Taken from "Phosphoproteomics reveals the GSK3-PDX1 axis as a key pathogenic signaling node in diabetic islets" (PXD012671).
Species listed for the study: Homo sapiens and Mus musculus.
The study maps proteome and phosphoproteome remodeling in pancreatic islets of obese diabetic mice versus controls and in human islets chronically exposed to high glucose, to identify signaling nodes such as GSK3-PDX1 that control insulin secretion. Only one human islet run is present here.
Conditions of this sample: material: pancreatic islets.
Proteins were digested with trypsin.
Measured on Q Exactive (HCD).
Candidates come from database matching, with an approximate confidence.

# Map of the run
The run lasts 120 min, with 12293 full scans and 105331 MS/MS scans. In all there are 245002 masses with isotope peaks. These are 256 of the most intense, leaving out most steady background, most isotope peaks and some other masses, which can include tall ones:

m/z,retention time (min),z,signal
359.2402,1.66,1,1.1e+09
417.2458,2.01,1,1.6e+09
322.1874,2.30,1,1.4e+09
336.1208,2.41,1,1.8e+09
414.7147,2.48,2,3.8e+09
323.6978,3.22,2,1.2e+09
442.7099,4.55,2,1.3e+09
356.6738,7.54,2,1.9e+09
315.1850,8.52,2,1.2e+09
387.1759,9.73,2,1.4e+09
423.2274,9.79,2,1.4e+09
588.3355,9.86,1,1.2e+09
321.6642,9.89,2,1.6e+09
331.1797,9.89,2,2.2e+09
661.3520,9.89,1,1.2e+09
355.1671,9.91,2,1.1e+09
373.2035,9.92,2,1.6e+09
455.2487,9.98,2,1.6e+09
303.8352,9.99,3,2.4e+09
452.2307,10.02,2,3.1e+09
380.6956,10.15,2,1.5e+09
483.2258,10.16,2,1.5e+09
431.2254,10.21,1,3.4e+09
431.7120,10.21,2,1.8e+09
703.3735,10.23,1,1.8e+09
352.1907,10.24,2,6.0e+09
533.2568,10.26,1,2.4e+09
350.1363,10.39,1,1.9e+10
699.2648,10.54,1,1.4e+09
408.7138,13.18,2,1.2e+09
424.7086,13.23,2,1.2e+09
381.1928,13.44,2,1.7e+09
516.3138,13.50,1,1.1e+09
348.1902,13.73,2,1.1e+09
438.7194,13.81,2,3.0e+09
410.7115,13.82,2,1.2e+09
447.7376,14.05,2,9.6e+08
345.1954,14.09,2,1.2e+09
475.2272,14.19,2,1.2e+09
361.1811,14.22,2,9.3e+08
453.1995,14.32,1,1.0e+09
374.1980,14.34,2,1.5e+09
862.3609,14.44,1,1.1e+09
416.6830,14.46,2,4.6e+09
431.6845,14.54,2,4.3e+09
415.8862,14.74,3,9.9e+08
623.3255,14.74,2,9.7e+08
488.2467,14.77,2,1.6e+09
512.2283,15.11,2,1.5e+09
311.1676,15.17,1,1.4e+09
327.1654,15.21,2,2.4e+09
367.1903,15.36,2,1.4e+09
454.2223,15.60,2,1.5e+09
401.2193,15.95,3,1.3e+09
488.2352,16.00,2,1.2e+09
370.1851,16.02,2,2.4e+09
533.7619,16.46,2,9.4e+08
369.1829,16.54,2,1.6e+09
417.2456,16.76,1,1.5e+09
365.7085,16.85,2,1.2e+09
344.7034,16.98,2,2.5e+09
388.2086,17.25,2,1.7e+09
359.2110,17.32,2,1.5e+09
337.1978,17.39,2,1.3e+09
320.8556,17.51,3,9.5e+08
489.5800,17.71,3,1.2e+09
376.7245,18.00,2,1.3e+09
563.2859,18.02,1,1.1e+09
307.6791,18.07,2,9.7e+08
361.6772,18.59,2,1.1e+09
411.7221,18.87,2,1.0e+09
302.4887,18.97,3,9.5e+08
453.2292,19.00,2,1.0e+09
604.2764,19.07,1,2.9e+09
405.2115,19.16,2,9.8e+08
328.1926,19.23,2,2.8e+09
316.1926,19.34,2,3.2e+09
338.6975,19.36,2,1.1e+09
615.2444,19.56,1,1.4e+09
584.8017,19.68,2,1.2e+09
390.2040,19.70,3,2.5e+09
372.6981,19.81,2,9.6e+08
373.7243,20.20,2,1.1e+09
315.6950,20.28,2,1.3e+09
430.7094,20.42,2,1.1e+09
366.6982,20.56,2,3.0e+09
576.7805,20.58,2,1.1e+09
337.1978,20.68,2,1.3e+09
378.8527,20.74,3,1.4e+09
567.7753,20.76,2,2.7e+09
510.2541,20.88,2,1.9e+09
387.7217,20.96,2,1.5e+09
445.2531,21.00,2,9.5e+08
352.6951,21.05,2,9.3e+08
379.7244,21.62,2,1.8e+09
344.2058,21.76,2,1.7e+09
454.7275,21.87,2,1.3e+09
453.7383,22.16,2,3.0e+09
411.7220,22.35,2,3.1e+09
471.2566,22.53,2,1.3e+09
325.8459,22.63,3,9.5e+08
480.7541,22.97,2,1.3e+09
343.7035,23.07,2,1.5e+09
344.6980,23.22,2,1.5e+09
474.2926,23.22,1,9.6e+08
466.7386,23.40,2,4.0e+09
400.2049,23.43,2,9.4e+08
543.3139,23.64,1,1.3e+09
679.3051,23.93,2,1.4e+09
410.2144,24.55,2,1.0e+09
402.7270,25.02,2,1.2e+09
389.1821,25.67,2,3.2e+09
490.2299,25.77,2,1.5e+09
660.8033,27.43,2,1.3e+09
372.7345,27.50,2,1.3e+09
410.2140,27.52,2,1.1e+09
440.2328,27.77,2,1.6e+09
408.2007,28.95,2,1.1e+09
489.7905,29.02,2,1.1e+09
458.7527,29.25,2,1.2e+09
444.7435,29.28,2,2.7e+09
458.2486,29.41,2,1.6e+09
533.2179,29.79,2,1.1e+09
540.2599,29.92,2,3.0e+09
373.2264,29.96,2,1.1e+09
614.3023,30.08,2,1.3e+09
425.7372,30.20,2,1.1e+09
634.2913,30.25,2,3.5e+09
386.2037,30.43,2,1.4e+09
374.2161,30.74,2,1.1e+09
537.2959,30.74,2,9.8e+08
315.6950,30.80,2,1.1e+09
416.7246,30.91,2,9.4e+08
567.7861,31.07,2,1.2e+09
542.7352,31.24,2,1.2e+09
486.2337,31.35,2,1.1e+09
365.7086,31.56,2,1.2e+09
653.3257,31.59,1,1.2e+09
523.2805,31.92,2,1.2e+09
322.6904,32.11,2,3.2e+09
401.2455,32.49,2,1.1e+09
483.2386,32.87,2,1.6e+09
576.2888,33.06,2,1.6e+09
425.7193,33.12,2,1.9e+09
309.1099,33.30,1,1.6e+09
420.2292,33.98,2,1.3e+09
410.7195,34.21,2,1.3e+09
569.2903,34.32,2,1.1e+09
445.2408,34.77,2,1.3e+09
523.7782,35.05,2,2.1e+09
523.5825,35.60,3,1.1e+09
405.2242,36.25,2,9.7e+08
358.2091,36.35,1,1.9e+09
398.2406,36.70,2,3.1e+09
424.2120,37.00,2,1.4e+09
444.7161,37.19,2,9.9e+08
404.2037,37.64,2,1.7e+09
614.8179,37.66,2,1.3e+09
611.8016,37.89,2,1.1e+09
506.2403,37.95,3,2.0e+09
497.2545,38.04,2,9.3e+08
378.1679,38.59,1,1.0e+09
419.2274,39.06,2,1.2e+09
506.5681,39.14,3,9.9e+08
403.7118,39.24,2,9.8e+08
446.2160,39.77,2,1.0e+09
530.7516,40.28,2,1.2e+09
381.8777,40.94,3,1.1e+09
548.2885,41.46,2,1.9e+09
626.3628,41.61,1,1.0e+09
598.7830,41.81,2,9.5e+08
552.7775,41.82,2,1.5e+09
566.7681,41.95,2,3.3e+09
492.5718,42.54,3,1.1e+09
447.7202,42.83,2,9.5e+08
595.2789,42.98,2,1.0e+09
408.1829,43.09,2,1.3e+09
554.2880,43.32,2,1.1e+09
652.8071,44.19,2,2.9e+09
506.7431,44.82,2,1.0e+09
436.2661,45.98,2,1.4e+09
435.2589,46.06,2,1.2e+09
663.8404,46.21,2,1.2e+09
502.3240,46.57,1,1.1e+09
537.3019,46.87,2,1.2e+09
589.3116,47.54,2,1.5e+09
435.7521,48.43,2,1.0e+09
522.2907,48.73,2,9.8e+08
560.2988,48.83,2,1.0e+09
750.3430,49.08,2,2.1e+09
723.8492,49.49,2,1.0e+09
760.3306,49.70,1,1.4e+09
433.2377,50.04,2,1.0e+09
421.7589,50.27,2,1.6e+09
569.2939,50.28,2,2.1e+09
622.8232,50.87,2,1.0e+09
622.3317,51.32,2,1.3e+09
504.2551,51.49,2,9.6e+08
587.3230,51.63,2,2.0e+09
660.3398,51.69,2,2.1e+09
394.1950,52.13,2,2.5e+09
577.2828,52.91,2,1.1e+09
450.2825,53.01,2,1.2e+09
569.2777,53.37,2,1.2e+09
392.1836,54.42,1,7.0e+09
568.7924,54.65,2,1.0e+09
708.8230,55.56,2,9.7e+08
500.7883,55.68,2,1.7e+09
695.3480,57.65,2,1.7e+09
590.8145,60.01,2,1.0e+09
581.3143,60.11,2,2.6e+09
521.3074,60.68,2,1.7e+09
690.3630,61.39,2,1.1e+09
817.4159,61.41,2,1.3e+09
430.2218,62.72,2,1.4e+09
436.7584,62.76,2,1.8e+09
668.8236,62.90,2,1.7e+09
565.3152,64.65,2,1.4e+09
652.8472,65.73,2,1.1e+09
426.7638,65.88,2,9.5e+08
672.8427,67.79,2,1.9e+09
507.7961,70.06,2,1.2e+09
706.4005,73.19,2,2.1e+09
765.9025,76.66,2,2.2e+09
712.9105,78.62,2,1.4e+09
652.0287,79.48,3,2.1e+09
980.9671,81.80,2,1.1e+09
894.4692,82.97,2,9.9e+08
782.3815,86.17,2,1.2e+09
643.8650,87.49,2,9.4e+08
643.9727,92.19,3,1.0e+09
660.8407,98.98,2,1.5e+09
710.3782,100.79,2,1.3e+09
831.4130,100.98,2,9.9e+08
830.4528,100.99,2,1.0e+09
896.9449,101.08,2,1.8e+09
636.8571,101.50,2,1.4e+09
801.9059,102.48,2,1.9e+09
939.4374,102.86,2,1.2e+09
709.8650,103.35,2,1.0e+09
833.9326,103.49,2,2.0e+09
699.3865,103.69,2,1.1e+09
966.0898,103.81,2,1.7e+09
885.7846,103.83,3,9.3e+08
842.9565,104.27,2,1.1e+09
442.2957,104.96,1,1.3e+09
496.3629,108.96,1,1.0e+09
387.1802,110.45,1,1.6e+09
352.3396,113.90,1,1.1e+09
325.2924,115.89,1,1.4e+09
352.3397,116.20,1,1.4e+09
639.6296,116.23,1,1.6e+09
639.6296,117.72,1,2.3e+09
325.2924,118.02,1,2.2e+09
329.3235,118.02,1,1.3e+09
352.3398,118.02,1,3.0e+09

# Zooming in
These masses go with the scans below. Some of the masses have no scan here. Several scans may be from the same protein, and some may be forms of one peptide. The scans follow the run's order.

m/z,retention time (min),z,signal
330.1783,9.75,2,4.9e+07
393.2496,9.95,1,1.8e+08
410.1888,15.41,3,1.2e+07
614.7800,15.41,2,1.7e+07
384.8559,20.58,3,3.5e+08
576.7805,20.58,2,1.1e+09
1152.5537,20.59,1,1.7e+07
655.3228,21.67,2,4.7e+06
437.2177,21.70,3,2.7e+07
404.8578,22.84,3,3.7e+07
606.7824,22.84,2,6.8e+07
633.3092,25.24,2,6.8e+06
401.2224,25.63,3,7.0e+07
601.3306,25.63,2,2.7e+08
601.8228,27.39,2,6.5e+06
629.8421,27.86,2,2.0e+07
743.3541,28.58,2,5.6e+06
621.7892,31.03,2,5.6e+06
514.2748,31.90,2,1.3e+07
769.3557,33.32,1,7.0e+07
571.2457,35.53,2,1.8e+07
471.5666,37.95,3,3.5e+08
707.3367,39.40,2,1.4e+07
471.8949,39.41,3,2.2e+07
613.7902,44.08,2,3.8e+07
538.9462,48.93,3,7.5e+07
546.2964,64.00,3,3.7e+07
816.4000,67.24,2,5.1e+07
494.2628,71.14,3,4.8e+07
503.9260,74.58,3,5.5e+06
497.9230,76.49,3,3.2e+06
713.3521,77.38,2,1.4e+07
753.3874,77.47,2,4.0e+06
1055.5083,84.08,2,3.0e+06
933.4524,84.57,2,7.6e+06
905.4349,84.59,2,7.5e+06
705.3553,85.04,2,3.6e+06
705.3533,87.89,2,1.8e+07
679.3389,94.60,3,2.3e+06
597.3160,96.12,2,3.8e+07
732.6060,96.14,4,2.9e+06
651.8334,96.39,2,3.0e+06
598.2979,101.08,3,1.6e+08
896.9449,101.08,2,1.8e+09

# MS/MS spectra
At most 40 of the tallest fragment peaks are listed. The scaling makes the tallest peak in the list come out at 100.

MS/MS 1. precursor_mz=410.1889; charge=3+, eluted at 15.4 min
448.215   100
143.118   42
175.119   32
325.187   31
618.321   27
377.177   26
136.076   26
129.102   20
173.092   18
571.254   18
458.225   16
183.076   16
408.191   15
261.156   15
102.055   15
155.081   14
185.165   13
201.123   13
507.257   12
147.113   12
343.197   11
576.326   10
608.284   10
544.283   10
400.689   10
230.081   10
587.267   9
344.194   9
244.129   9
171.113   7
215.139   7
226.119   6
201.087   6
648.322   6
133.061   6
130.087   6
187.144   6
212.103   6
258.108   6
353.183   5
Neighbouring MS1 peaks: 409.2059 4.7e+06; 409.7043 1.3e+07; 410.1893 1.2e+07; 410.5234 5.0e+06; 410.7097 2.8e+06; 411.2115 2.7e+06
Top hit: KDVDEAYM(ox)NK
P(correct): 99%
Ions assigned: 147.11 [y1], 261.16 [y2], 408.19 [y3], 571.25 [y4], 244.13 [b2], 343.20 [b3], 458.23 [b4], 587.27 [b5], 129.10 [y1-H2O], 130.09 [y1-NH3], 344.19 [y3-CH4SO], 507.26 [y4-CH4SO], 226.12 [b2-H2O], 325.19 [b3-H2O], 102.06 [imm(E)], 136.08 [imm(Y)]

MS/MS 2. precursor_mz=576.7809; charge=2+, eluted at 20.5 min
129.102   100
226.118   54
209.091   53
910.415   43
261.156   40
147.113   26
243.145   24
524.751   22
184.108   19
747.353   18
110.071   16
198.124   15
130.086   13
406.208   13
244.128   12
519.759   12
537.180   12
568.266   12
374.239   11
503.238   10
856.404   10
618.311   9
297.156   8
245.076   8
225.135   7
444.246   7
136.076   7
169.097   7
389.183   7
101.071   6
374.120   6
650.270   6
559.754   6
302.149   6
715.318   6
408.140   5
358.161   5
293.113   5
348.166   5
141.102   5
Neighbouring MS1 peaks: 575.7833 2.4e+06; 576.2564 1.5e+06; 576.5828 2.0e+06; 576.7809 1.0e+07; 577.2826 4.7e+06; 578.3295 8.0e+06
Top hit: NKYEDEINK
P(correct): 99%
Ions assigned: 147.11 [y1], 261.16 [y2], 374.24 [y3], 618.31 [y5], 747.35 [y6], 910.42 [y7], 519.76 [y8++], 243.15 [b2], 406.21 [b3], 129.10 [y1-H2O], 130.09 [y1-NH3], 244.13 [y2-NH3], 225.14 [b2-H2O], 226.12 [b2-NH3], 389.18 [b3-NH3], 568.27 [precursor-NH3++], 245.08 [internal ED], 293.11 [internal YE], 358.16 [internal DEI], 374.12 [internal EDE], 408.14 [internal YED], 537.18 [internal YEDE], 136.08 [imm(Y)]

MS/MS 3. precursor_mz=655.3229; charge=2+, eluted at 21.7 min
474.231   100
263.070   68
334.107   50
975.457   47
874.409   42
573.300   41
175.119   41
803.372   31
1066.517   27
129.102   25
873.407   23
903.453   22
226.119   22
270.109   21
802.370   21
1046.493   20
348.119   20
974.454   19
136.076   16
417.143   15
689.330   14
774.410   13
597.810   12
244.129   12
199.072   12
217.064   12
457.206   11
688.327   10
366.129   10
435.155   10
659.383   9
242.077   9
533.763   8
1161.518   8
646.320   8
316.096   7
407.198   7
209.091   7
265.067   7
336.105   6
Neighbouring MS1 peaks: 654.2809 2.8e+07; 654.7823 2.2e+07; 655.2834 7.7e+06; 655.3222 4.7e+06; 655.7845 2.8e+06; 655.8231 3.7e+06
Top hit: N(deam)KYEDEINKR
P(correct): 99%
Ions assigned: 175.12 [y1], 659.38 [y5], 774.41 [y6], 903.45 [y7], 1066.52 [y8], 533.76 [y8++], 597.81 [y9++], 244.13 [b2], 226.12 [b2-H2O], 646.32 [precursor-H2O++], 136.08 [imm(Y)]

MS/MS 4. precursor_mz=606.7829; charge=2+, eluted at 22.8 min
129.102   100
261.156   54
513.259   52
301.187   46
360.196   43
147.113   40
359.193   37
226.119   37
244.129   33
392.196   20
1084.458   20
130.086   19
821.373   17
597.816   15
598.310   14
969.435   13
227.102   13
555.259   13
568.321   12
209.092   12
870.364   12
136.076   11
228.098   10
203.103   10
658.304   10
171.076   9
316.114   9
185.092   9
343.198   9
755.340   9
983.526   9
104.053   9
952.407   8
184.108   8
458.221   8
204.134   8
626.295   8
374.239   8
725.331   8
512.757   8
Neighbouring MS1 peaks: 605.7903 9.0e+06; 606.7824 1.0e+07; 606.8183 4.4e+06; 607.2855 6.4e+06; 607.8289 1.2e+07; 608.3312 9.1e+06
Relative to scan 1, the neutral mass is about 15.99 Da lighter. The peaks in common include that scan's b2, b3, b4, y1 and y2. Shifted by that mass: scan 1's y3 to 392.20, y4 to 555.26.
Top hit: KDVDEAYMNK
P(correct): 99%
Ions assigned: 147.11 [y1], 261.16 [y2], 392.20 [y3], 555.26 [y4], 626.30 [y5], 755.34 [y6], 870.36 [y7], 969.44 [y8], 1084.46 [y9], 244.13 [b2], 343.20 [b3], 458.22 [b4], 658.30 [b6], 821.37 [b7], 952.41 [b8], 129.10 [y1-H2O], 130.09 [y1-NH3], 226.12 [b2-H2O], 227.10 [b2-NH3], 316.11 [internal DEA], 104.05 [imm(M)], 136.08 [imm(Y)]

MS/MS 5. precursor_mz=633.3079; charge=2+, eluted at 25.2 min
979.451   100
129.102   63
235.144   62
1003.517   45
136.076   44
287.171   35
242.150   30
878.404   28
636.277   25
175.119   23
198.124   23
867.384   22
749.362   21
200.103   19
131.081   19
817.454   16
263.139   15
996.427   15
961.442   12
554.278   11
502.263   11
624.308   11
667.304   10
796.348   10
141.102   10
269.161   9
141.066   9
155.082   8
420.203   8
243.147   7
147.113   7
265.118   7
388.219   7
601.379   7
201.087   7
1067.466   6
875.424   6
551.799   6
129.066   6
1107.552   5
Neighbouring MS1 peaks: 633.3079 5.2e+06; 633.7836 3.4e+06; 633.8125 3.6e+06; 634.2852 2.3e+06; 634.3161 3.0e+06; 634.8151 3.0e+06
Top hit: (cam)-TKTEISEMNR
P(correct): 75%
Ions assigned: 175.12 [y1], 420.20 [y3], 636.28 [y5], 749.36 [y6], 878.40 [y7], 979.45 [y8], 1107.55 [y9], 554.28 [y9++], 287.17 [b2], 388.22 [b3], 961.44 [y8-H2O], 269.16 [b2-H2O], 131.08 [a1], 624.31 [precursor-H2O++]

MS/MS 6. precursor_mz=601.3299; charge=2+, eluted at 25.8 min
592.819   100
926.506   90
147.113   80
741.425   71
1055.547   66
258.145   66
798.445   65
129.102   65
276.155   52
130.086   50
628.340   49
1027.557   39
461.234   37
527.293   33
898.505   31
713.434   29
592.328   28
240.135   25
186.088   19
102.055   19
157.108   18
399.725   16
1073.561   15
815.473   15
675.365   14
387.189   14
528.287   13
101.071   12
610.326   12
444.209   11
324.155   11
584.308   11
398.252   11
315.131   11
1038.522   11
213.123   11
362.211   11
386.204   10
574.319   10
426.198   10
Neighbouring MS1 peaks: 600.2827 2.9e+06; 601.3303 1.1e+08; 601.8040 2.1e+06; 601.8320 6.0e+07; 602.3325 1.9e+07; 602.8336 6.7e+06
Top hit: RQLETLGQEK
P(correct): 99%
Ions assigned: 147.11 [y1], 276.16 [y2], 461.23 [y4], 574.32 [y5], 675.37 [y6], 398.25 [b3], 527.29 [b4], 628.34 [b5], 741.43 [b6], 798.45 [b7], 399.73 [b7++], 926.51 [b8], 1055.55 [b9], 129.10 [y1-H2O], 130.09 [y1-NH3], 258.15 [y2-H2O], 386.20 [y3-H2O], 387.19 [y3-NH3], 444.21 [y4-NH3], 610.33 [b5-H2O], 362.21 [b6-H2O++], 1038.52 [b9-NH3], 713.43 [a6], 898.51 [a8], 1027.56 [a9], 592.33 [precursor-H2O++], 592.82 [precursor-NH3++], 186.09 [internal GQ], 315.13 [internal GQE], 101.07 [imm(Q)], 102.06 [imm(E)]

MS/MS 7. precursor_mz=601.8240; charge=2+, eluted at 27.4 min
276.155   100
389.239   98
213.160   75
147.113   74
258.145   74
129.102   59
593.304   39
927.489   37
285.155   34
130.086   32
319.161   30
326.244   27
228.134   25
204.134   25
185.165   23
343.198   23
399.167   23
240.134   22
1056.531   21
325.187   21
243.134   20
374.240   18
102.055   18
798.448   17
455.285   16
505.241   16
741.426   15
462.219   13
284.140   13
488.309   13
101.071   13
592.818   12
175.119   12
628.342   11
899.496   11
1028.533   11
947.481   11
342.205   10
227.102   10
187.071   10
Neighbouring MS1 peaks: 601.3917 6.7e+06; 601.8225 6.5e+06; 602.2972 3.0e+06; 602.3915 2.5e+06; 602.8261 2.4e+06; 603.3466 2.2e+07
Against scan 6, the neutral mass is about 0.99 Da heavier. The peaks in common include that scan's b5, b6, b7, y1 and y2. Shifted by that mass: that scan's b8 to 927.49, b9 to 1056.53, y4 to 462.22.
Top hit: RQLETLGQ(deam)EK
P(correct): 99%
Ions assigned: 147.11 [y1], 276.16 [y2], 462.22 [y4], 628.34 [b5], 741.43 [b6], 798.45 [b7], 927.49 [b8], 1056.53 [b9], 129.10 [y1-H2O], 130.09 [y1-NH3], 258.15 [y2-H2O], 1028.53 [y9-H2O], 899.50 [a8], 592.82 [precursor-H2O++], 593.30 [precursor-NH3++], 187.07 [internal GQ(deam)], 243.13 [internal LE], 101.07 [imm(Q)], 102.06 [imm(E)]

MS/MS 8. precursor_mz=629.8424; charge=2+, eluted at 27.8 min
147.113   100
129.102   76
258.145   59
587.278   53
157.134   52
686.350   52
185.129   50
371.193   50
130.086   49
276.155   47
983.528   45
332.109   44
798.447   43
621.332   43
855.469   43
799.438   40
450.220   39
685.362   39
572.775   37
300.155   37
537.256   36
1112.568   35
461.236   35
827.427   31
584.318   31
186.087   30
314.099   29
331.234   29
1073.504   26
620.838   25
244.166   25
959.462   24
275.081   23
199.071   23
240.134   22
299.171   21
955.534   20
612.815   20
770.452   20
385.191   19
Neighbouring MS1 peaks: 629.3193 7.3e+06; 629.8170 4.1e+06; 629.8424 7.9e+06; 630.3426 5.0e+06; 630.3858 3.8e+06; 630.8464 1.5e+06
Compared with scan 6, the neutral mass is about 57.03 Da heavier. Recurring here: that scan's y1, y2 and y4. Moved by the same mass: that scan's b4 to 584.32, b5 to 685.36, b6 to 798.45, b7 to 855.47, b8 to 983.53.
Top hit: (cam)-RQLETLGQEK
P(correct): 55%
Ions assigned: 147.11 [y1], 276.16 [y2], 461.24 [y4], 584.32 [b4], 685.36 [b5], 798.45 [b6], 855.47 [b7], 983.53 [b8], 1112.57 [b9], 129.10 [y1-H2O], 130.09 [y1-NH3], 258.15 [y2-H2O], 770.45 [a6], 955.53 [a8], 620.84 [precursor-H2O++], 621.33 [precursor-NH3++], 299.17 [internal LGQ], 371.19 [internal QLE]

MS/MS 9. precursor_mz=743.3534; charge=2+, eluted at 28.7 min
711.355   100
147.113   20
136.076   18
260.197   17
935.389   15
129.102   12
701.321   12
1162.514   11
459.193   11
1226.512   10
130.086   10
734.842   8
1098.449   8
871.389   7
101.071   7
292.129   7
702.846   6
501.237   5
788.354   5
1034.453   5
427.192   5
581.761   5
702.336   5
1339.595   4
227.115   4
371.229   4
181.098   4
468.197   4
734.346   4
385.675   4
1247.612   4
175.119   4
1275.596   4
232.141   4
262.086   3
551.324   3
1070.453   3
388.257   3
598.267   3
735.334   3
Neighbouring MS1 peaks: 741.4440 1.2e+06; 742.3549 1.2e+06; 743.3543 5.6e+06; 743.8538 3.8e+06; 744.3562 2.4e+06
Top hit: (cam)-SRAEAESM(ox)YQIK
P(correct): 40%
Alternatives: SRAE(cam)AESM(ox)YQIK - 15%
Ions assigned (first sequence): 147.11 [y1], 260.20 [y2], 388.26 [y3], 551.32 [y4], 501.24 [b4], 701.32 [b6], 788.35 [b7], 935.39 [b8], 468.20 [b8++], 1098.45 [b9], 1226.51 [b10], 1339.60 [b11], 129.10 [y1-H2O], 130.09 [y1-NH3], 371.23 [y3-NH3], 385.68 [b7-H2O++], 871.39 [b8-CH4SO], 459.19 [b8-H2O++], 1034.45 [b9-CH4SO], 1162.51 [b10-CH4SO], 1275.60 [b11-CH4SO], 1070.45 [a9], 711.36 [precursor-CH4SO++], 734.35 [precursor-H2O++], 734.84 [precursor-NH3++], 292.13 [internal YQ], 101.07 [imm(Q)], 136.08 [imm(Y)]

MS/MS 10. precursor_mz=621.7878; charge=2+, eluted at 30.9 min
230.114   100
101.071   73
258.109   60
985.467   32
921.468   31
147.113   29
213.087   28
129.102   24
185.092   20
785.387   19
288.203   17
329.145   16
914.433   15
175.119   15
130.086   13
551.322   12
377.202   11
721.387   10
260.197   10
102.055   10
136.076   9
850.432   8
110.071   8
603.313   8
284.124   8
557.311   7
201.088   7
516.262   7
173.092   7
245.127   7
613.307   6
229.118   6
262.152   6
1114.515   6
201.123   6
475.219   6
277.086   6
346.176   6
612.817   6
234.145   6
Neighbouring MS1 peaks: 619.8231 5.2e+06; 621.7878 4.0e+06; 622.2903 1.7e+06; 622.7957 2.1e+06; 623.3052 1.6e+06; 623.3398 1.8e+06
Top hit: (cam)-AEAESM(ox)YQIK
P(correct): 85%
Ions assigned: 147.11 [y1], 260.20 [y2], 551.32 [y4], 785.39 [y6], 914.43 [y7], 985.47 [y8], 1114.52 [y9], 258.11 [b2], 329.15 [b3], 129.10 [y1-H2O], 130.09 [y1-NH3], 721.39 [y6-CH4SO], 850.43 [y7-CH4SO], 921.47 [y8-CH4SO], 101.07 [a1], 230.11 [a2], 173.09 [internal EA-CO], 201.09 [internal EA], 102.06 [imm(E)], 136.08 [imm(Y)]

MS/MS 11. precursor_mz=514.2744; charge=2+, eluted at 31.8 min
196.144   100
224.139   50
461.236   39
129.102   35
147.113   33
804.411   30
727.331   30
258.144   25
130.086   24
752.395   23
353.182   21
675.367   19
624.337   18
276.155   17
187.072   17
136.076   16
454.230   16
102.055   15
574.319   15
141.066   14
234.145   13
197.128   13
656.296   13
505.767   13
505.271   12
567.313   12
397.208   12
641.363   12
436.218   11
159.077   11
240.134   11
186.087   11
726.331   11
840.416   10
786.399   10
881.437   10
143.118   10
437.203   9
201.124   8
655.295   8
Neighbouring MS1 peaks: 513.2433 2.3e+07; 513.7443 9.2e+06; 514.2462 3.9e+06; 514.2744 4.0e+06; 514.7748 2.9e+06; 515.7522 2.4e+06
Top hit: unknown

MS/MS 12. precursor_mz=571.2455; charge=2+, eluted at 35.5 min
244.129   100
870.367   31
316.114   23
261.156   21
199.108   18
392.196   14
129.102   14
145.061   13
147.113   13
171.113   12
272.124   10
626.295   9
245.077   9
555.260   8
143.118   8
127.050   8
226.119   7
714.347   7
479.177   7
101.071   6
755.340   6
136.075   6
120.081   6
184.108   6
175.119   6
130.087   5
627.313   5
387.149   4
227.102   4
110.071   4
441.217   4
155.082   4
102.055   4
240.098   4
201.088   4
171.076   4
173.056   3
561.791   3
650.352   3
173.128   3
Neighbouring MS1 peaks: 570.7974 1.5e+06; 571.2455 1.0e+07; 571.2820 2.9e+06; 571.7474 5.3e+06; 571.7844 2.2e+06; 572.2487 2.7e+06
Against scan 4, the neutral mass is about 71.07 Da lighter. Shared peaks include that scan's y1, y2, y3, y4, y5, y6 and y7. Moved by the same mass: that scan's b2 to 173.06 (b1 here), b3 to 272.12 (b2 here), b4 to 387.15 (b3 here).
Top hit: (cam)-DVDEAYMNK
P(correct): 85%
Ions assigned: 147.11 [y1], 261.16 [y2], 392.20 [y3], 555.26 [y4], 626.30 [y5], 755.34 [y6], 870.37 [y7], 173.06 [b1], 272.12 [b2], 387.15 [b3], 129.10 [y1-H2O], 130.09 [y1-NH3], 145.06 [a1], 244.13 [a2], 201.09 [internal EA], 245.08 [internal DE], 316.11 [internal DEA], 479.18 [internal DEAY], 102.06 [imm(E)], 136.08 [imm(Y)]

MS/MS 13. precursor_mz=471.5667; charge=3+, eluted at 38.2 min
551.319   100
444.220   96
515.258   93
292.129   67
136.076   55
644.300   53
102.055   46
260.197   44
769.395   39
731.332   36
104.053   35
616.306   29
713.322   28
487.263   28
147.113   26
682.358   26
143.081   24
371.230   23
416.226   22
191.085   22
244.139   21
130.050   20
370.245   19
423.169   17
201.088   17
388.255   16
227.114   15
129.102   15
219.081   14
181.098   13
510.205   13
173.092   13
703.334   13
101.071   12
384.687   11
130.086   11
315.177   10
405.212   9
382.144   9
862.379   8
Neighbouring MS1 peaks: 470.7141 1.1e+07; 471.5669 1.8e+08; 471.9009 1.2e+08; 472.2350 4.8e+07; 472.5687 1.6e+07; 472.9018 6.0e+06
Against scan 10, the neutral mass is about 170.12 Da heavier. Shared peaks include that scan's y1, y2 and y4.
Top hit: SRAEAESMYQIK
P(correct): 99%
Ions assigned: 147.11 [y1], 260.20 [y2], 388.26 [y3], 551.32 [y4], 682.36 [y5], 769.40 [y6], 244.14 [b2], 315.18 [b3], 444.22 [b4], 515.26 [b5], 644.30 [b6], 731.33 [b7], 862.38 [b8], 129.10 [y1-H2O], 130.09 [y1-NH3], 370.25 [y3-H2O], 371.23 [y3-NH3], 227.11 [b2-NH3], 713.32 [b7-H2O], 416.23 [a4], 487.26 [a5], 616.31 [a6], 703.33 [a7], 173.09 [internal AE-CO], 191.09 [internal SM-CO], 201.09 [internal AE], 219.08 [internal SM], 292.13 [internal YQ], 382.14 [internal SMY], 405.21 [internal YQI], 423.17 [internal MYQ], 510.21 [internal SMYQ], 101.07 [imm(Q)], 102.06 [imm(E)], 104.05 [imm(M)], 136.08 [imm(Y)]

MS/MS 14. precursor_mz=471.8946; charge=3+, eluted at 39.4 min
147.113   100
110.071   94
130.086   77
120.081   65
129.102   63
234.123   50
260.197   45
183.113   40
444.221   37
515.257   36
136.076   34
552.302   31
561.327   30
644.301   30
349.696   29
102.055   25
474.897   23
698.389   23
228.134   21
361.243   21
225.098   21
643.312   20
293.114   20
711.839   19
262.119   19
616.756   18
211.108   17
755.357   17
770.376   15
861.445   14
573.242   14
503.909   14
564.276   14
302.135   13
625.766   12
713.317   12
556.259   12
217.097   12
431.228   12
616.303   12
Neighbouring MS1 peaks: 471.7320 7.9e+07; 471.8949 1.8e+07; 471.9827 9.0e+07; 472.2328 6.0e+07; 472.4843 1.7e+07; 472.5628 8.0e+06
Against scan 13, this peptide measures about 0.98 Da heavier. The peaks in common include that scan's b4, b5, b6, y1 and y2. Moved by the same mass: scan 13's y4 to 552.30, y6 to 770.38.
Top hit: SRAEAESMYQ(deam)IK
P(correct): 98%
Ions assigned: 147.11 [y1], 260.20 [y2], 552.30 [y4], 770.38 [y6], 444.22 [b4], 515.26 [b5], 644.30 [b6], 129.10 [y1-H2O], 130.09 [y1-NH3], 713.32 [b7-H2O], 625.77 [b11-NH3++], 616.30 [a6], 102.06 [imm(E)], 136.08 [imm(Y)]

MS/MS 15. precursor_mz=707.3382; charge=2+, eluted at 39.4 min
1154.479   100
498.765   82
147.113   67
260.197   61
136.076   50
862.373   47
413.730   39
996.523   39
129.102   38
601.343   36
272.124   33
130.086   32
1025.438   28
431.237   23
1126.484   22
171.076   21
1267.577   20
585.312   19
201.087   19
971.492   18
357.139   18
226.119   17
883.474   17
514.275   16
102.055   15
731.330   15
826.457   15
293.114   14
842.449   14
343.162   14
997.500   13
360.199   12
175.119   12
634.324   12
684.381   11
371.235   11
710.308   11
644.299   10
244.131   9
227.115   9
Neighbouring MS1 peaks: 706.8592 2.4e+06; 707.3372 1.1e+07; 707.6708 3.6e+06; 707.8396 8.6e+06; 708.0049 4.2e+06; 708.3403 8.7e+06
The same neutral mass as scan 14, in a different charge state and at about the same time. Recurring here: that scan's b6, y1 and y2.
Top hit: SRAEAESMYQ(deam)IK
P(correct): 99%
Ions assigned: 147.11 [y1], 260.20 [y2], 644.30 [b6], 731.33 [b7], 862.37 [b8], 1025.44 [b9], 1154.48 [b10], 129.10 [y1-H2O], 130.09 [y1-NH3], 227.12 [b2-NH3], 1126.48 [a10], 201.09 [internal AE], 272.12 [internal AEA], 293.11 [internal YQ(deam)], 102.06 [imm(E)], 136.08 [imm(Y)]

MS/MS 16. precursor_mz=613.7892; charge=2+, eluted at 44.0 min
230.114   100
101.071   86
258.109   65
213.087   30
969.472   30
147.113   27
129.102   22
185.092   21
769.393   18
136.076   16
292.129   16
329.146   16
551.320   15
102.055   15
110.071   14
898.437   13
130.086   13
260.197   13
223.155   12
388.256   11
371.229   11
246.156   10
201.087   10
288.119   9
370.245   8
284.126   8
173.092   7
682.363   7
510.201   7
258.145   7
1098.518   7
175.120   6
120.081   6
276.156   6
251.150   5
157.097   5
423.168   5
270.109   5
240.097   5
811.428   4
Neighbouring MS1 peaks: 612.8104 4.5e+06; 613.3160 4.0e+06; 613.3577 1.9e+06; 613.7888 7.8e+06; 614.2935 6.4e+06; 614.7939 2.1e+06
Relative to scan 10, this peptide measures about 16.00 Da lighter. The peaks in common include that scan's b2, b3, y1, y2 and y4. Moved by the same mass: scan 10's y6 to 769.39, y7 to 898.44, y8 to 969.47, y9 to 1098.52.
Top hit: (cam)-AEAESMYQIK
P(correct): 85%
Ions assigned: 147.11 [y1], 260.20 [y2], 388.26 [y3], 551.32 [y4], 682.36 [y5], 769.39 [y6], 898.44 [y7], 969.47 [y8], 1098.52 [y9], 258.11 [b2], 329.15 [b3], 129.10 [y1-H2O], 130.09 [y1-NH3], 370.25 [y3-H2O], 371.23 [y3-NH3], 240.10 [b2-H2O], 101.07 [a1], 230.11 [a2], 173.09 [internal EA-CO], 201.09 [internal EA], 270.11 [internal AES-H2O], 288.12 [internal AES], 292.13 [internal YQ], 423.17 [internal MYQ], 510.20 [internal SMYQ], 102.06 [imm(E)], 136.08 [imm(Y)]

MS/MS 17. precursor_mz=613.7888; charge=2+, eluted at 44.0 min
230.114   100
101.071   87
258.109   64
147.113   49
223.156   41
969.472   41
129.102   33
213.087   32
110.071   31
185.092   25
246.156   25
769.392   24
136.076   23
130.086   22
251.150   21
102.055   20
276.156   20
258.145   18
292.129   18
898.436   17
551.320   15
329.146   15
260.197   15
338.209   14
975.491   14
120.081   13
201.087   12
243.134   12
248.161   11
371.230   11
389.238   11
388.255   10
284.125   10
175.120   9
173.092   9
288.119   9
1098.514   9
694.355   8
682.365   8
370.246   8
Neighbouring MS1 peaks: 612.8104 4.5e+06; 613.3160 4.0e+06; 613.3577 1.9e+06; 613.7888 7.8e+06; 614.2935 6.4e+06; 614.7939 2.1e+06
The same precursor as scan 16 and at about the same time. The peaks in common include scan 16's y2, y3, y4, y5, y6, y7, y8 and y9.
Top hit: (cam)-AEAESMYQIK
P(correct): 85%
Ions assigned: 147.11 [y1], 260.20 [y2], 388.26 [y3], 551.32 [y4], 682.37 [y5], 769.39 [y6], 898.44 [y7], 969.47 [y8], 1098.51 [y9], 258.11 [b2], 329.15 [b3], 129.10 [y1-H2O], 130.09 [y1-NH3], 370.25 [y3-H2O], 371.23 [y3-NH3], 101.07 [a1], 230.11 [a2], 173.09 [internal EA-CO], 201.09 [internal EA], 288.12 [internal AES], 292.13 [internal YQ], 102.06 [imm(E)], 136.08 [imm(Y)]

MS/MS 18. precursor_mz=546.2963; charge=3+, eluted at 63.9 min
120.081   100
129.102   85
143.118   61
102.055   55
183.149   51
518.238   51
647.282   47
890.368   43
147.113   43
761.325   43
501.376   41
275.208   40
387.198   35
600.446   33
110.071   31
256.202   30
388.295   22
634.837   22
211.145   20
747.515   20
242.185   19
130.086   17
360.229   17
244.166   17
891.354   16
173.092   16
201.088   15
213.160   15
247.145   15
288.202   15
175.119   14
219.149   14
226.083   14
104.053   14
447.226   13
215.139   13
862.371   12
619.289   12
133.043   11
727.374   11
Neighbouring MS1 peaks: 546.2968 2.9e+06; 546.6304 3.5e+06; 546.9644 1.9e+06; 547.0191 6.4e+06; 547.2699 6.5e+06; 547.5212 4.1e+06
Top hit: RTEMENEFVLIKK
P(correct): 99%
Ions assigned: 147.11 [y1], 275.21 [y2], 388.30 [y3], 501.38 [y4], 600.45 [y5], 747.52 [y6], 387.20 [b3], 518.24 [b4], 647.28 [b5], 761.33 [b6], 890.37 [b7], 129.10 [y1-H2O], 130.09 [y1-NH3], 619.29 [a5], 862.37 [a7], 213.16 [internal VL], 219.15 [internal FV-CO], 242.19 [internal IK], 247.15 [internal FV], 360.23 [internal FVL], 102.06 [imm(E)], 104.05 [imm(M)], 120.08 [imm(F)]

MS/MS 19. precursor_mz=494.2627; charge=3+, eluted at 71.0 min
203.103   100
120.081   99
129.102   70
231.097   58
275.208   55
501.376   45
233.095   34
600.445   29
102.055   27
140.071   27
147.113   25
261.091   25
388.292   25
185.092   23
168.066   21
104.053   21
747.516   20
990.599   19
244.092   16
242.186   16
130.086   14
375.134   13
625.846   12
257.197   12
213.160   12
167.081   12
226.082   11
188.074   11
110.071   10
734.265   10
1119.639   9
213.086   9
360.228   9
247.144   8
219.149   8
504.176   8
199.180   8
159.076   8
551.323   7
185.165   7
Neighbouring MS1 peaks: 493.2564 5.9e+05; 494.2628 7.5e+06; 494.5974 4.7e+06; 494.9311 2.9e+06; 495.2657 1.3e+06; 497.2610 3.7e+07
Against scan 18, this peptide measures about 156.10 Da lighter. Recurring here: that scan's y1, y2, y3, y4, y5 and y6. Shifted by that mass: that scan's b3 to 231.10 (b2 here), b7 to 734.27 (b6 here).
Top hit: TEMENEFVLIKK
P(correct): 99%
Ions assigned: 147.11 [y1], 275.21 [y2], 388.29 [y3], 501.38 [y4], 600.45 [y5], 747.52 [y6], 990.60 [y8], 1119.64 [y9], 625.85 [y10++], 231.10 [b2], 734.27 [b6], 129.10 [y1-H2O], 130.09 [y1-NH3], 257.20 [y2-H2O], 551.32 [y9-H2O++], 213.09 [b2-H2O], 203.10 [a2], 185.17 [internal VL-CO], 213.16 [internal VL], 219.15 [internal FV-CO], 226.08 [internal EN-H2O], 233.10 [internal EM-CO], 242.19 [internal IK], 244.09 [internal EN], 247.14 [internal FV], 261.09 [internal EM], 360.23 [internal FVL], 375.13 [internal MEN], 504.18 [internal EMEN], 102.06 [imm(E)], 104.05 [imm(M)], 120.08 [imm(F)]

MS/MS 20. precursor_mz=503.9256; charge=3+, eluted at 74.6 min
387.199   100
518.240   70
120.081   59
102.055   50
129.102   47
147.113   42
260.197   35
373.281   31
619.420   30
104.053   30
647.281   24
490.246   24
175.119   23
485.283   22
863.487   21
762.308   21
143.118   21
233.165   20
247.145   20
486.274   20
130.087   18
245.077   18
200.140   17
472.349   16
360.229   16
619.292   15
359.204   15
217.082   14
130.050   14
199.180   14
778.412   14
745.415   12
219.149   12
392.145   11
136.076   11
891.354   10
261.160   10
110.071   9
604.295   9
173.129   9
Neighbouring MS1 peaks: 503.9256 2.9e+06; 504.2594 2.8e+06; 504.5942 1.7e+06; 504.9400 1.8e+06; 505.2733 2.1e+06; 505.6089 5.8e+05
Relative to scan 18, this peptide measures about 127.11 Da lighter. Shared peaks include scan 18's b3, b4, b5 and y1.
Top hit: RTEMEN(deam)EFVLIK
P(correct): 99%
Ions assigned: 147.11 [y1], 260.20 [y2], 373.28 [y3], 472.35 [y4], 619.42 [y5], 863.49 [y7], 387.20 [b3], 518.24 [b4], 647.28 [b5], 762.31 [b6], 891.35 [b7], 129.10 [y1-H2O], 130.09 [y1-NH3], 359.20 [a3], 490.25 [a4], 619.29 [a5], 217.08 [internal EN(deam)-CO], 219.15 [internal FV-CO], 245.08 [internal EN(deam)], 247.15 [internal FV], 360.23 [internal FVL], 392.15 [internal N(deam)EF], 102.06 [imm(E)], 104.05 [imm(M)], 120.08 [imm(F)]

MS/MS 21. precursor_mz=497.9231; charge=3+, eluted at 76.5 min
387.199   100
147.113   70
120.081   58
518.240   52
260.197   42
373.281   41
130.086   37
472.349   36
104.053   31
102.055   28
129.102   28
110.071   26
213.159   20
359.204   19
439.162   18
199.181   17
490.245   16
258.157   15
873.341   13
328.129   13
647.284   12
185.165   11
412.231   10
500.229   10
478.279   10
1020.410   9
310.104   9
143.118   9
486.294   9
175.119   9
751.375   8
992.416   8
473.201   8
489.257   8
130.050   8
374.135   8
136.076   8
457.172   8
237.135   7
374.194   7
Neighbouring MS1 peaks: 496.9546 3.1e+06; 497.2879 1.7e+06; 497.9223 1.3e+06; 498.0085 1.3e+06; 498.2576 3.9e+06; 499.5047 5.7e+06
Compared with scan 20, the neutral mass is about 18.01 Da lighter. Recurring here: scan 20's b3, b4, b5, y1, y2, y3 and y4. Moved by the same mass: that scan's b7 to 873.34.
Top hit: RTEMEN(-nh3)EFVLIK
P(correct): 75%
Ions assigned: 147.11 [y1], 260.20 [y2], 373.28 [y3], 472.35 [y4], 258.16 [b2], 387.20 [b3], 518.24 [b4], 647.28 [b5], 873.34 [b7], 1020.41 [b8], 129.10 [y1-H2O], 130.09 [y1-NH3], 500.23 [b4-H2O], 359.20 [a3], 490.25 [a4], 992.42 [a8], 185.17 [internal VL-CO], 213.16 [internal VL], 374.14 [internal N(-nh3)EF], 473.20 [internal N(-nh3)EFV], 102.06 [imm(E)], 104.05 [imm(M)], 120.08 [imm(F)]

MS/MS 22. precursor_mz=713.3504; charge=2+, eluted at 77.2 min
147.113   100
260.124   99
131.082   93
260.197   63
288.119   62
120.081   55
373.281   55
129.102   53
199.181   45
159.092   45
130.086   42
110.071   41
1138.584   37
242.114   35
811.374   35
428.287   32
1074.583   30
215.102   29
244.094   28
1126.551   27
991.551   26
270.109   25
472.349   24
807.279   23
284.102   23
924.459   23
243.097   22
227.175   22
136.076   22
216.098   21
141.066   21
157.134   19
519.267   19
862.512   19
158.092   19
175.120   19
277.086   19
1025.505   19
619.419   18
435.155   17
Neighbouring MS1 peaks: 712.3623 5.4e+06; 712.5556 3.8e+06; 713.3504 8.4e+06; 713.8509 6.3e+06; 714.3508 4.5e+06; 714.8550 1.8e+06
Against scan 20, this peptide measures about 84.07 Da lighter. The peaks in common include scan 20's y1, y2, y3, y4 and y5. Shifted by that mass: that scan's b7 to 807.28 (b6 here).
Top hit: (cam)-TEM(ox)ENEFVLIK
P(correct): 70%
Ions assigned: 147.11 [y1], 260.20 [y2], 373.28 [y3], 472.35 [y4], 619.42 [y5], 862.51 [y7], 991.55 [y8], 1138.58 [y9], 288.12 [b2], 435.16 [b3], 807.28 [b6], 129.10 [y1-H2O], 130.09 [y1-NH3], 1074.58 [y9-CH4SO], 270.11 [b2-H2O], 131.08 [a1], 260.12 [a2], 199.18 [internal LI-CO], 216.10 [internal EN-CO], 227.18 [internal LI], 244.09 [internal EN], 277.09 [internal EM(ox)], 120.08 [imm(F)]

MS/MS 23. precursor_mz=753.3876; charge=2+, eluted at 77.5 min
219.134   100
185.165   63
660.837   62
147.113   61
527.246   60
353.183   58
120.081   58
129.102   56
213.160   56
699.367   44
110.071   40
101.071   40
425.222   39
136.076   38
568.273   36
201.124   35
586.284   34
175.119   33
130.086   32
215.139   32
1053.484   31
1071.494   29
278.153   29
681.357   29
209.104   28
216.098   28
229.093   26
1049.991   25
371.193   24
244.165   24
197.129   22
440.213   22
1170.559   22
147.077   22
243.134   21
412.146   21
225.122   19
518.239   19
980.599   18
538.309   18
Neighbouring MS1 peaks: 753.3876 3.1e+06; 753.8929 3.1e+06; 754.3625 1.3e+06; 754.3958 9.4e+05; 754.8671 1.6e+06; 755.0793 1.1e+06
Top hit: ELQSQISDTSVVLS
P(correct): 90%
Ions assigned: 219.13 [y2], 243.13 [b2], 371.19 [b3], 586.28 [b5], 699.37 [b6], 201.12 [y2-H2O], 225.12 [b2-H2O], 353.18 [b3-H2O], 440.21 [b4-H2O], 568.27 [b5-H2O], 681.36 [b6-H2O], 1071.49 [b10-H2O], 1170.56 [b11-H2O], 215.14 [a2], 101.07 [imm(Q)]

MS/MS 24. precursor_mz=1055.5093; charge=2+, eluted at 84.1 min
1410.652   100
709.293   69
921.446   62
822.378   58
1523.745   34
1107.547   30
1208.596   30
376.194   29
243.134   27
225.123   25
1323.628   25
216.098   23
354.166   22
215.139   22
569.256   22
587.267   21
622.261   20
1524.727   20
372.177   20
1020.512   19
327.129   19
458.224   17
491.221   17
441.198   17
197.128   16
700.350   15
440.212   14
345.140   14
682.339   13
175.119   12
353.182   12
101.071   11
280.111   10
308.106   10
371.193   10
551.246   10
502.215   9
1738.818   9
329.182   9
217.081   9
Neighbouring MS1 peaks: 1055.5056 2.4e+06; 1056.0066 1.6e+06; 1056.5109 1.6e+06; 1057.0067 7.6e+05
Top hit: ELQSQ(deam)ISDTSVVLSMDNSR
P(correct): 70%
Alternatives: ELQSQISDTSVVLSMDNSR picked at isotope +1 - 10%; ELQ(deam)SQISDTSVVLSMDNSR - 5%
Ions assigned (first sequence): 175.12 [y1], 376.19 [y3], 491.22 [y4], 622.26 [y5], 709.29 [y6], 822.38 [y7], 921.45 [y8], 1020.51 [y9], 1107.55 [y10], 1208.60 [y11], 1323.63 [y12], 1410.65 [y13], 1523.75 [y14], 243.13 [b2], 371.19 [b3], 458.22 [b4], 587.27 [b5], 700.35 [b6], 225.12 [b2-H2O], 353.18 [b3-H2O], 354.17 [b3-NH3], 440.21 [b4-H2O], 441.20 [b4-NH3], 569.26 [b5-H2O], 682.34 [b6-H2O], 215.14 [a2], 216.10 [internal QS], 217.08 [internal SQ(deam)], 327.13 [internal QSQ(deam)-H2O], 329.18 [internal LQS], 345.14 [internal QSQ(deam)], 101.07 [imm(Q)]

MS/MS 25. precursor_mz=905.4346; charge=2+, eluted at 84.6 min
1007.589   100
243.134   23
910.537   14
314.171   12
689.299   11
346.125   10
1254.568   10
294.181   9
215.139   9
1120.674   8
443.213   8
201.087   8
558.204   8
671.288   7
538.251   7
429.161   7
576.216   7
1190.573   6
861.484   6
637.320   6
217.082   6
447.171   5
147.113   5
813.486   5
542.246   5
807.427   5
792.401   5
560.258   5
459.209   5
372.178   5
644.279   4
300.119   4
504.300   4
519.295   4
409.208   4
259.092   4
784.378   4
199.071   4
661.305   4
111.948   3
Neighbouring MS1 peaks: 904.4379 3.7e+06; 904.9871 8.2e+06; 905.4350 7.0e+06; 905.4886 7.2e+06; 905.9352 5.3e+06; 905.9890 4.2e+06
Top hit: LEAELGN(deam)M(ox)QGLVEDFK
P(correct): 70%
Alternatives: LEAELGNM(ox)Q(deam)GLVEDFK - 25%
Ions assigned (first sequence): 147.11 [y1], 294.18 [y2], 409.21 [y3], 538.25 [y4], 637.32 [y5], 807.43 [y7], 1254.57 [y11], 243.13 [b2], 314.17 [b3], 443.21 [b4], 1190.57 [y11-CH4SO], 215.14 [a2]

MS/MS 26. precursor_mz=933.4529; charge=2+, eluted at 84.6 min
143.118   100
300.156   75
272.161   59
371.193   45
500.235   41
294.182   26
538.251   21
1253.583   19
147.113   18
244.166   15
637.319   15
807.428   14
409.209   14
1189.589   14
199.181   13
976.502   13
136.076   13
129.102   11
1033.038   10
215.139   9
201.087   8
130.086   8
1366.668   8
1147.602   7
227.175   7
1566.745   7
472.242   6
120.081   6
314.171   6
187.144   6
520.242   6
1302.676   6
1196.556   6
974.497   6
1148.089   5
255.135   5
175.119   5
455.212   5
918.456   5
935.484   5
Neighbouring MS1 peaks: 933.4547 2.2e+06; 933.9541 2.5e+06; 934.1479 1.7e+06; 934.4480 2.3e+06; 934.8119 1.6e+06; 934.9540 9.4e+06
Top hit: (cam)-LEAELGNM(ox)QGLVEDFK
P(correct): 75%
Ions assigned: 147.11 [y1], 294.18 [y2], 409.21 [y3], 538.25 [y4], 637.32 [y5], 807.43 [y7], 935.48 [y8], 1196.56 [y10], 1253.58 [y11], 1366.67 [y12], 1566.75 [y14], 300.16 [b2], 371.19 [b3], 500.24 [b4], 129.10 [y1-H2O], 130.09 [y1-NH3], 520.24 [y4-H2O], 918.46 [y8-NH3], 1189.59 [y11-CH4SO], 1302.68 [y12-CH4SO], 143.12 [a1], 272.16 [a2], 472.24 [a4], 201.09 [internal EA], 314.17 [internal AEL], 120.08 [imm(F)]

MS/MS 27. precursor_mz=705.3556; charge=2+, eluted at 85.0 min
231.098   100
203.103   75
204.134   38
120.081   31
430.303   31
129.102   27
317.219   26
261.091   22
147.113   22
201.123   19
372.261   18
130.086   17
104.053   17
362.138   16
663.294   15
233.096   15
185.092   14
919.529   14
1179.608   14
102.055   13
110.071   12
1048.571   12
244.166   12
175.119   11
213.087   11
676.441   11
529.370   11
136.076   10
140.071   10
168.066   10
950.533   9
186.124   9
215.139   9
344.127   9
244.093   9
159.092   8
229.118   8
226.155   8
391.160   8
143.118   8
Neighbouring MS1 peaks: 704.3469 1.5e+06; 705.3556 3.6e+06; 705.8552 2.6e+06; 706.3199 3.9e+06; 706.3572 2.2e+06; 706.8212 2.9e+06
Top hit: no reliable match

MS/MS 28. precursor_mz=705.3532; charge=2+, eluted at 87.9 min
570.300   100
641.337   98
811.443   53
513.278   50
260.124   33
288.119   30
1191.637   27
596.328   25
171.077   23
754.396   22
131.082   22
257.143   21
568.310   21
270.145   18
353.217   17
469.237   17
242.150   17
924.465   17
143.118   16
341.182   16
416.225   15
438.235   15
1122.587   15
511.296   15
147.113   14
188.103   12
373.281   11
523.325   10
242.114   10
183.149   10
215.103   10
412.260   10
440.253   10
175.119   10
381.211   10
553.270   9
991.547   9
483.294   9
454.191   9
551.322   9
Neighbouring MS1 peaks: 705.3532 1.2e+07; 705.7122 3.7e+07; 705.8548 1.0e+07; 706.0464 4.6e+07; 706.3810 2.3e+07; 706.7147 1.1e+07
Top hit: (cam)-TEMENEFVLIK
P(correct): 30%
Alternatives: TE(cam)MENEFVLIK - 5%
Ions assigned (first sequence): 147.11 [y1], 373.28 [y3], 991.55 [y8], 1122.59 [y9], 288.12 [b2], 131.08 [a1], 260.12 [a2]

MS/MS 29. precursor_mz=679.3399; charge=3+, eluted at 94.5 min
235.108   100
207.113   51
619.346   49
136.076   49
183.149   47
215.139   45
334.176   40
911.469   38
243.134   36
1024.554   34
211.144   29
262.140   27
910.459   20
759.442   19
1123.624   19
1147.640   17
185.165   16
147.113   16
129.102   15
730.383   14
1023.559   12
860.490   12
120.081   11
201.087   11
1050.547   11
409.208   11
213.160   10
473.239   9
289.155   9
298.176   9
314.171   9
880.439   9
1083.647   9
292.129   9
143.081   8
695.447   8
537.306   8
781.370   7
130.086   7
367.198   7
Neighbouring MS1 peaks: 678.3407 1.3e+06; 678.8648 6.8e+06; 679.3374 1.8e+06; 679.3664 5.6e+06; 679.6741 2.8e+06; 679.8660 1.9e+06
Top hit: LEAELGNMQGLVEDFKN(deam)K
P(correct): 90%
Ions assigned: 147.11 [y1], 262.14 [y2], 537.31 [y4], 781.37 [y6], 880.44 [y7], 1050.55 [y9], 243.13 [b2], 314.17 [b3], 129.10 [y1-H2O], 130.09 [y1-NH3], 215.14 [a2], 120.08 [imm(F)]

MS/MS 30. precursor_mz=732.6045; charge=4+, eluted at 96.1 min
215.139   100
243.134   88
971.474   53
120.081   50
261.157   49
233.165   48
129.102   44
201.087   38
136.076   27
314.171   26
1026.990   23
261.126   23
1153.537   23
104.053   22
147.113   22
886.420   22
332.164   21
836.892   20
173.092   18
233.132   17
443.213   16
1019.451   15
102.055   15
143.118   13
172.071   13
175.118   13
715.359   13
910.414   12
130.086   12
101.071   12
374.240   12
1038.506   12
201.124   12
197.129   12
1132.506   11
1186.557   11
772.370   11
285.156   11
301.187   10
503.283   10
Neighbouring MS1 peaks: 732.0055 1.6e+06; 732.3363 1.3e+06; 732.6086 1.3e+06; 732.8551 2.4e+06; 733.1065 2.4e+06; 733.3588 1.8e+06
Against scan 29, the neutral mass is about 891.39 Da heavier. The peaks in common include that scan's b2, b3 and y1. Shifted by that mass: scan 29's y2 to 1153.54 (y9 here).
Top hit: LEAELGNMQGLVEDFKN(deam)KYEDEINK
P(correct): 98%
Ions assigned: 147.11 [y1], 261.16 [y2], 374.24 [y3], 503.28 [y4], 910.41 [y7], 1038.51 [y8], 1153.54 [y9], 772.37 [y12++], 836.89 [y13++], 886.42 [y14++], 971.47 [y16++], 1186.56 [y20++], 243.13 [b2], 314.17 [b3], 443.21 [b4], 129.10 [y1-H2O], 130.09 [y1-NH3], 1026.99 [y17-NH3++], 215.14 [a2], 172.07 [internal GN], 173.09 [internal EA-CO], 201.09 [internal EA], 285.16 [internal LGN], 101.07 [imm(Q)], 102.06 [imm(E)], 104.05 [imm(M)], 120.08 [imm(F)], 136.08 [imm(Y)]

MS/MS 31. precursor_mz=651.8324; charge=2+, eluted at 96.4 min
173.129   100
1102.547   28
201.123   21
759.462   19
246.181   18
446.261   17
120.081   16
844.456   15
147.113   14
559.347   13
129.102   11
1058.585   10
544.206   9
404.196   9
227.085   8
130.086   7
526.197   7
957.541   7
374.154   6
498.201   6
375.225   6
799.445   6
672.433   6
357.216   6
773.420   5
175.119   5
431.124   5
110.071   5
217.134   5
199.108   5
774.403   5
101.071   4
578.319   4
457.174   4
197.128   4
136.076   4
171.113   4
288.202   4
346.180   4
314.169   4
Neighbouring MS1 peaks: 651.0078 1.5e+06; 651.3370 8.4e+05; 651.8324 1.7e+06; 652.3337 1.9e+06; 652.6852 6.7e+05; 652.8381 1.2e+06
Top hit: SLD(-h2o)MDSIIAEVK
P(correct): 50%
Alternatives: SLDMD(-h2o)SIIAEVK - 40%
Ions assigned (first sequence): 147.11 [y1], 246.18 [y2], 375.23 [y3], 446.26 [y4], 559.35 [y5], 672.43 [y6], 759.46 [y7], 1102.55 [y10], 201.12 [b2], 544.21 [b5], 129.10 [y1-H2O], 130.09 [y1-NH3], 357.22 [y3-H2O], 526.20 [b5-H2O], 173.13 [a2], 314.17 [internal IAE], 431.12 [internal D(-h2o)MDS], 457.17 [internal LD(-h2o)MD]

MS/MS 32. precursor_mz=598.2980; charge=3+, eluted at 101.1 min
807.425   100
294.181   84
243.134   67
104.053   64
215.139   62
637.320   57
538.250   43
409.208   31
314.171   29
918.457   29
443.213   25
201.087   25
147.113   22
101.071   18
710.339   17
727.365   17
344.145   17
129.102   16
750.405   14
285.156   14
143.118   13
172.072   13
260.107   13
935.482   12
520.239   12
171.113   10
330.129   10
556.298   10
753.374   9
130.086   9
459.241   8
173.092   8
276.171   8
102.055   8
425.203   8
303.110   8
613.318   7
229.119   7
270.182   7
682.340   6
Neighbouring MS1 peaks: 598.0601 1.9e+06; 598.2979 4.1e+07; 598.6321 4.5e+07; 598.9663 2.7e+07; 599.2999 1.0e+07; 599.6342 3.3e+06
Against scan 29, this peptide measures about 243.13 Da lighter. The peaks in common include scan 29's b2, b3 and y1. Moved by the same mass: scan 29's y4 to 294.18 (y2 here), y6 to 538.25 (y4 here), y7 to 637.32 (y5 here), y9 to 807.43 (y7 here).
Top hit: LEAELGNMQGLVEDFK
P(correct): 99%
Ions assigned: 147.11 [y1], 294.18 [y2], 409.21 [y3], 538.25 [y4], 637.32 [y5], 750.41 [y6], 807.43 [y7], 935.48 [y8], 243.13 [b2], 314.17 [b3], 443.21 [b4], 556.30 [b5], 613.32 [b6], 727.37 [b7], 129.10 [y1-H2O], 130.09 [y1-NH3], 276.17 [y2-H2O], 520.24 [y4-H2O], 918.46 [y8-NH3], 459.24 [y8-H2O++], 425.20 [b4-H2O], 710.34 [b7-NH3], 215.14 [a2], 143.12 [internal LG-CO], 171.11 [internal LG], 172.07 [internal GN], 173.09 [internal EA-CO], 201.09 [internal EA], 229.12 [internal VE], 260.11 [internal MQ], 270.18 [internal GLV], 285.16 [internal LGN], 303.11 [internal GNM], 330.13 [internal EAE], 344.15 [internal VED], 101.07 [imm(Q)], 102.06 [imm(E)], 104.05 [imm(M)]

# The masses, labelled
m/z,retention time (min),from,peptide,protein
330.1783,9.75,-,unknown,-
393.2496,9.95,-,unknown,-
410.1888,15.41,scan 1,KDVDEAYM(ox)NK,KRT8 (or a close relative)
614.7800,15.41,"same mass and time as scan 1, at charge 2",KDVDEAYM(ox)NK,KRT8 (or a close relative)
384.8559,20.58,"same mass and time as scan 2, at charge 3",NKYEDEINK,KRT8 (or a close relative)
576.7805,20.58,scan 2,NKYEDEINK,KRT8 (or a close relative)
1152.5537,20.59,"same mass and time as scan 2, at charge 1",NKYEDEINK,KRT8 (or a close relative)
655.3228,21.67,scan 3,N(deam)KYEDEINKR,KRT8 (or a close relative)
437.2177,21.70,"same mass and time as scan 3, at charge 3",N(deam)KYEDEINKR,KRT8 (or a close relative)
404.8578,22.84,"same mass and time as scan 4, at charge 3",KDVDEAYMNK,KRT8 (or a close relative)
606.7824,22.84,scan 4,KDVDEAYMNK,KRT8 (or a close relative)
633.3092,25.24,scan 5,(cam)-TKTEISEMNR (uncertain),"KRT8 (or a close relative), if the peptide is right"
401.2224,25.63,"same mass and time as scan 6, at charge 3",RQLETLGQEK,KRT8 (or a close relative)
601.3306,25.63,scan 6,RQLETLGQEK,KRT8 (or a close relative)
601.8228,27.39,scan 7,RQLETLGQ(deam)EK,KRT8 (or a close relative)
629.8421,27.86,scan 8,(cam)-RQLETLGQEK (uncertain),"KRT8 (or a close relative), if the peptide is right"
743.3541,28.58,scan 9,(cam)-SRAEAESM(ox)YQIK (only a guess),"KRT8 (or a close relative), if the peptide is right"
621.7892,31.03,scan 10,(cam)-AEAESM(ox)YQIK,KRT8 (or a close relative)
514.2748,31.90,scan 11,unknown,-
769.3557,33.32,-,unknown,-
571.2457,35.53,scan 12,(cam)-DVDEAYMNK,KRT8 (or a close relative)
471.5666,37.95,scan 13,SRAEAESMYQIK,KRT8 (or a close relative)
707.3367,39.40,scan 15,SRAEAESMYQ(deam)IK,KRT8 (or a close relative)
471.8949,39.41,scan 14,SRAEAESMYQ(deam)IK,KRT8 (or a close relative)
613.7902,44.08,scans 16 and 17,(cam)-AEAESMYQIK,KRT8 (or a close relative)
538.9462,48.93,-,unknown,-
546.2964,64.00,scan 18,RTEMENEFVLIKK,KRT8 (or a close relative)
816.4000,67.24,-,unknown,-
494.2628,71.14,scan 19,TEMENEFVLIKK,KRT8 (or a close relative)
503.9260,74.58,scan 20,RTEMEN(deam)EFVLIK,KRT8 (or a close relative)
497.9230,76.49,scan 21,RTEMEN(-nh3)EFVLIK (uncertain),"KRT8 (or a close relative), if the peptide is right"
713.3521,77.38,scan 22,(cam)-TEM(ox)ENEFVLIK (uncertain),"KRT8 (or a close relative), if the peptide is right"
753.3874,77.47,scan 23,ELQSQISDTSVVLS,KRT8 (or a close relative)
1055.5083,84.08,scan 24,ELQSQ(deam)ISDTSVVLSMDNSR (modification uncertain),KRT8 (or a close relative)
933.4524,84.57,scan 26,(cam)-LEAELGNM(ox)QGLVEDFK (uncertain),"KRT8 (or a close relative), if the peptide is right"
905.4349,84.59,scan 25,LEAELGN(deam)M(ox)QGLVEDFK (site uncertain),KRT8 (or a close relative)
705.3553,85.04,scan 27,unknown,-
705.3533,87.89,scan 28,(cam)-TEMENEFVLIK (only a guess),"KRT8 (or a close relative), if the peptide is right"
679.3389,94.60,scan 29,LEAELGNMQGLVEDFKN(deam)K,KRT8 (or a close relative)
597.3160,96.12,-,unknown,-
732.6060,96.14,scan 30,LEAELGNMQGLVEDFKN(deam)KYEDEINK,KRT8 (or a close relative)
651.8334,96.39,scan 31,SLD(-h2o)MDSIIAEVK (site uncertain),KRT8 (or a close relative)
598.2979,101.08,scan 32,LEAELGNMQGLVEDFK,KRT8 (or a close relative)
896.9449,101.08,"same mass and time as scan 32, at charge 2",LEAELGNMQGLVEDFK,KRT8 (or a close relative)

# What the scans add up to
- Scans 1, 2, 3, 4, 6, 7, 10, 12, 13, 14, 15, 16, 17, 18, 19, 20, 23, 24, 25, 29, 30, 31 and 32: 16 peptides of Keratin, type II cytoskeletal 8 (KRT8, P05787). These scans cover residues 149-158, 161-207, 234-264 and 274-285 of its 483 residues. 4 of the peptides could also come from a close relative. Scans 5, 8, 9, 21, 22, 26 and 28 may belong here too.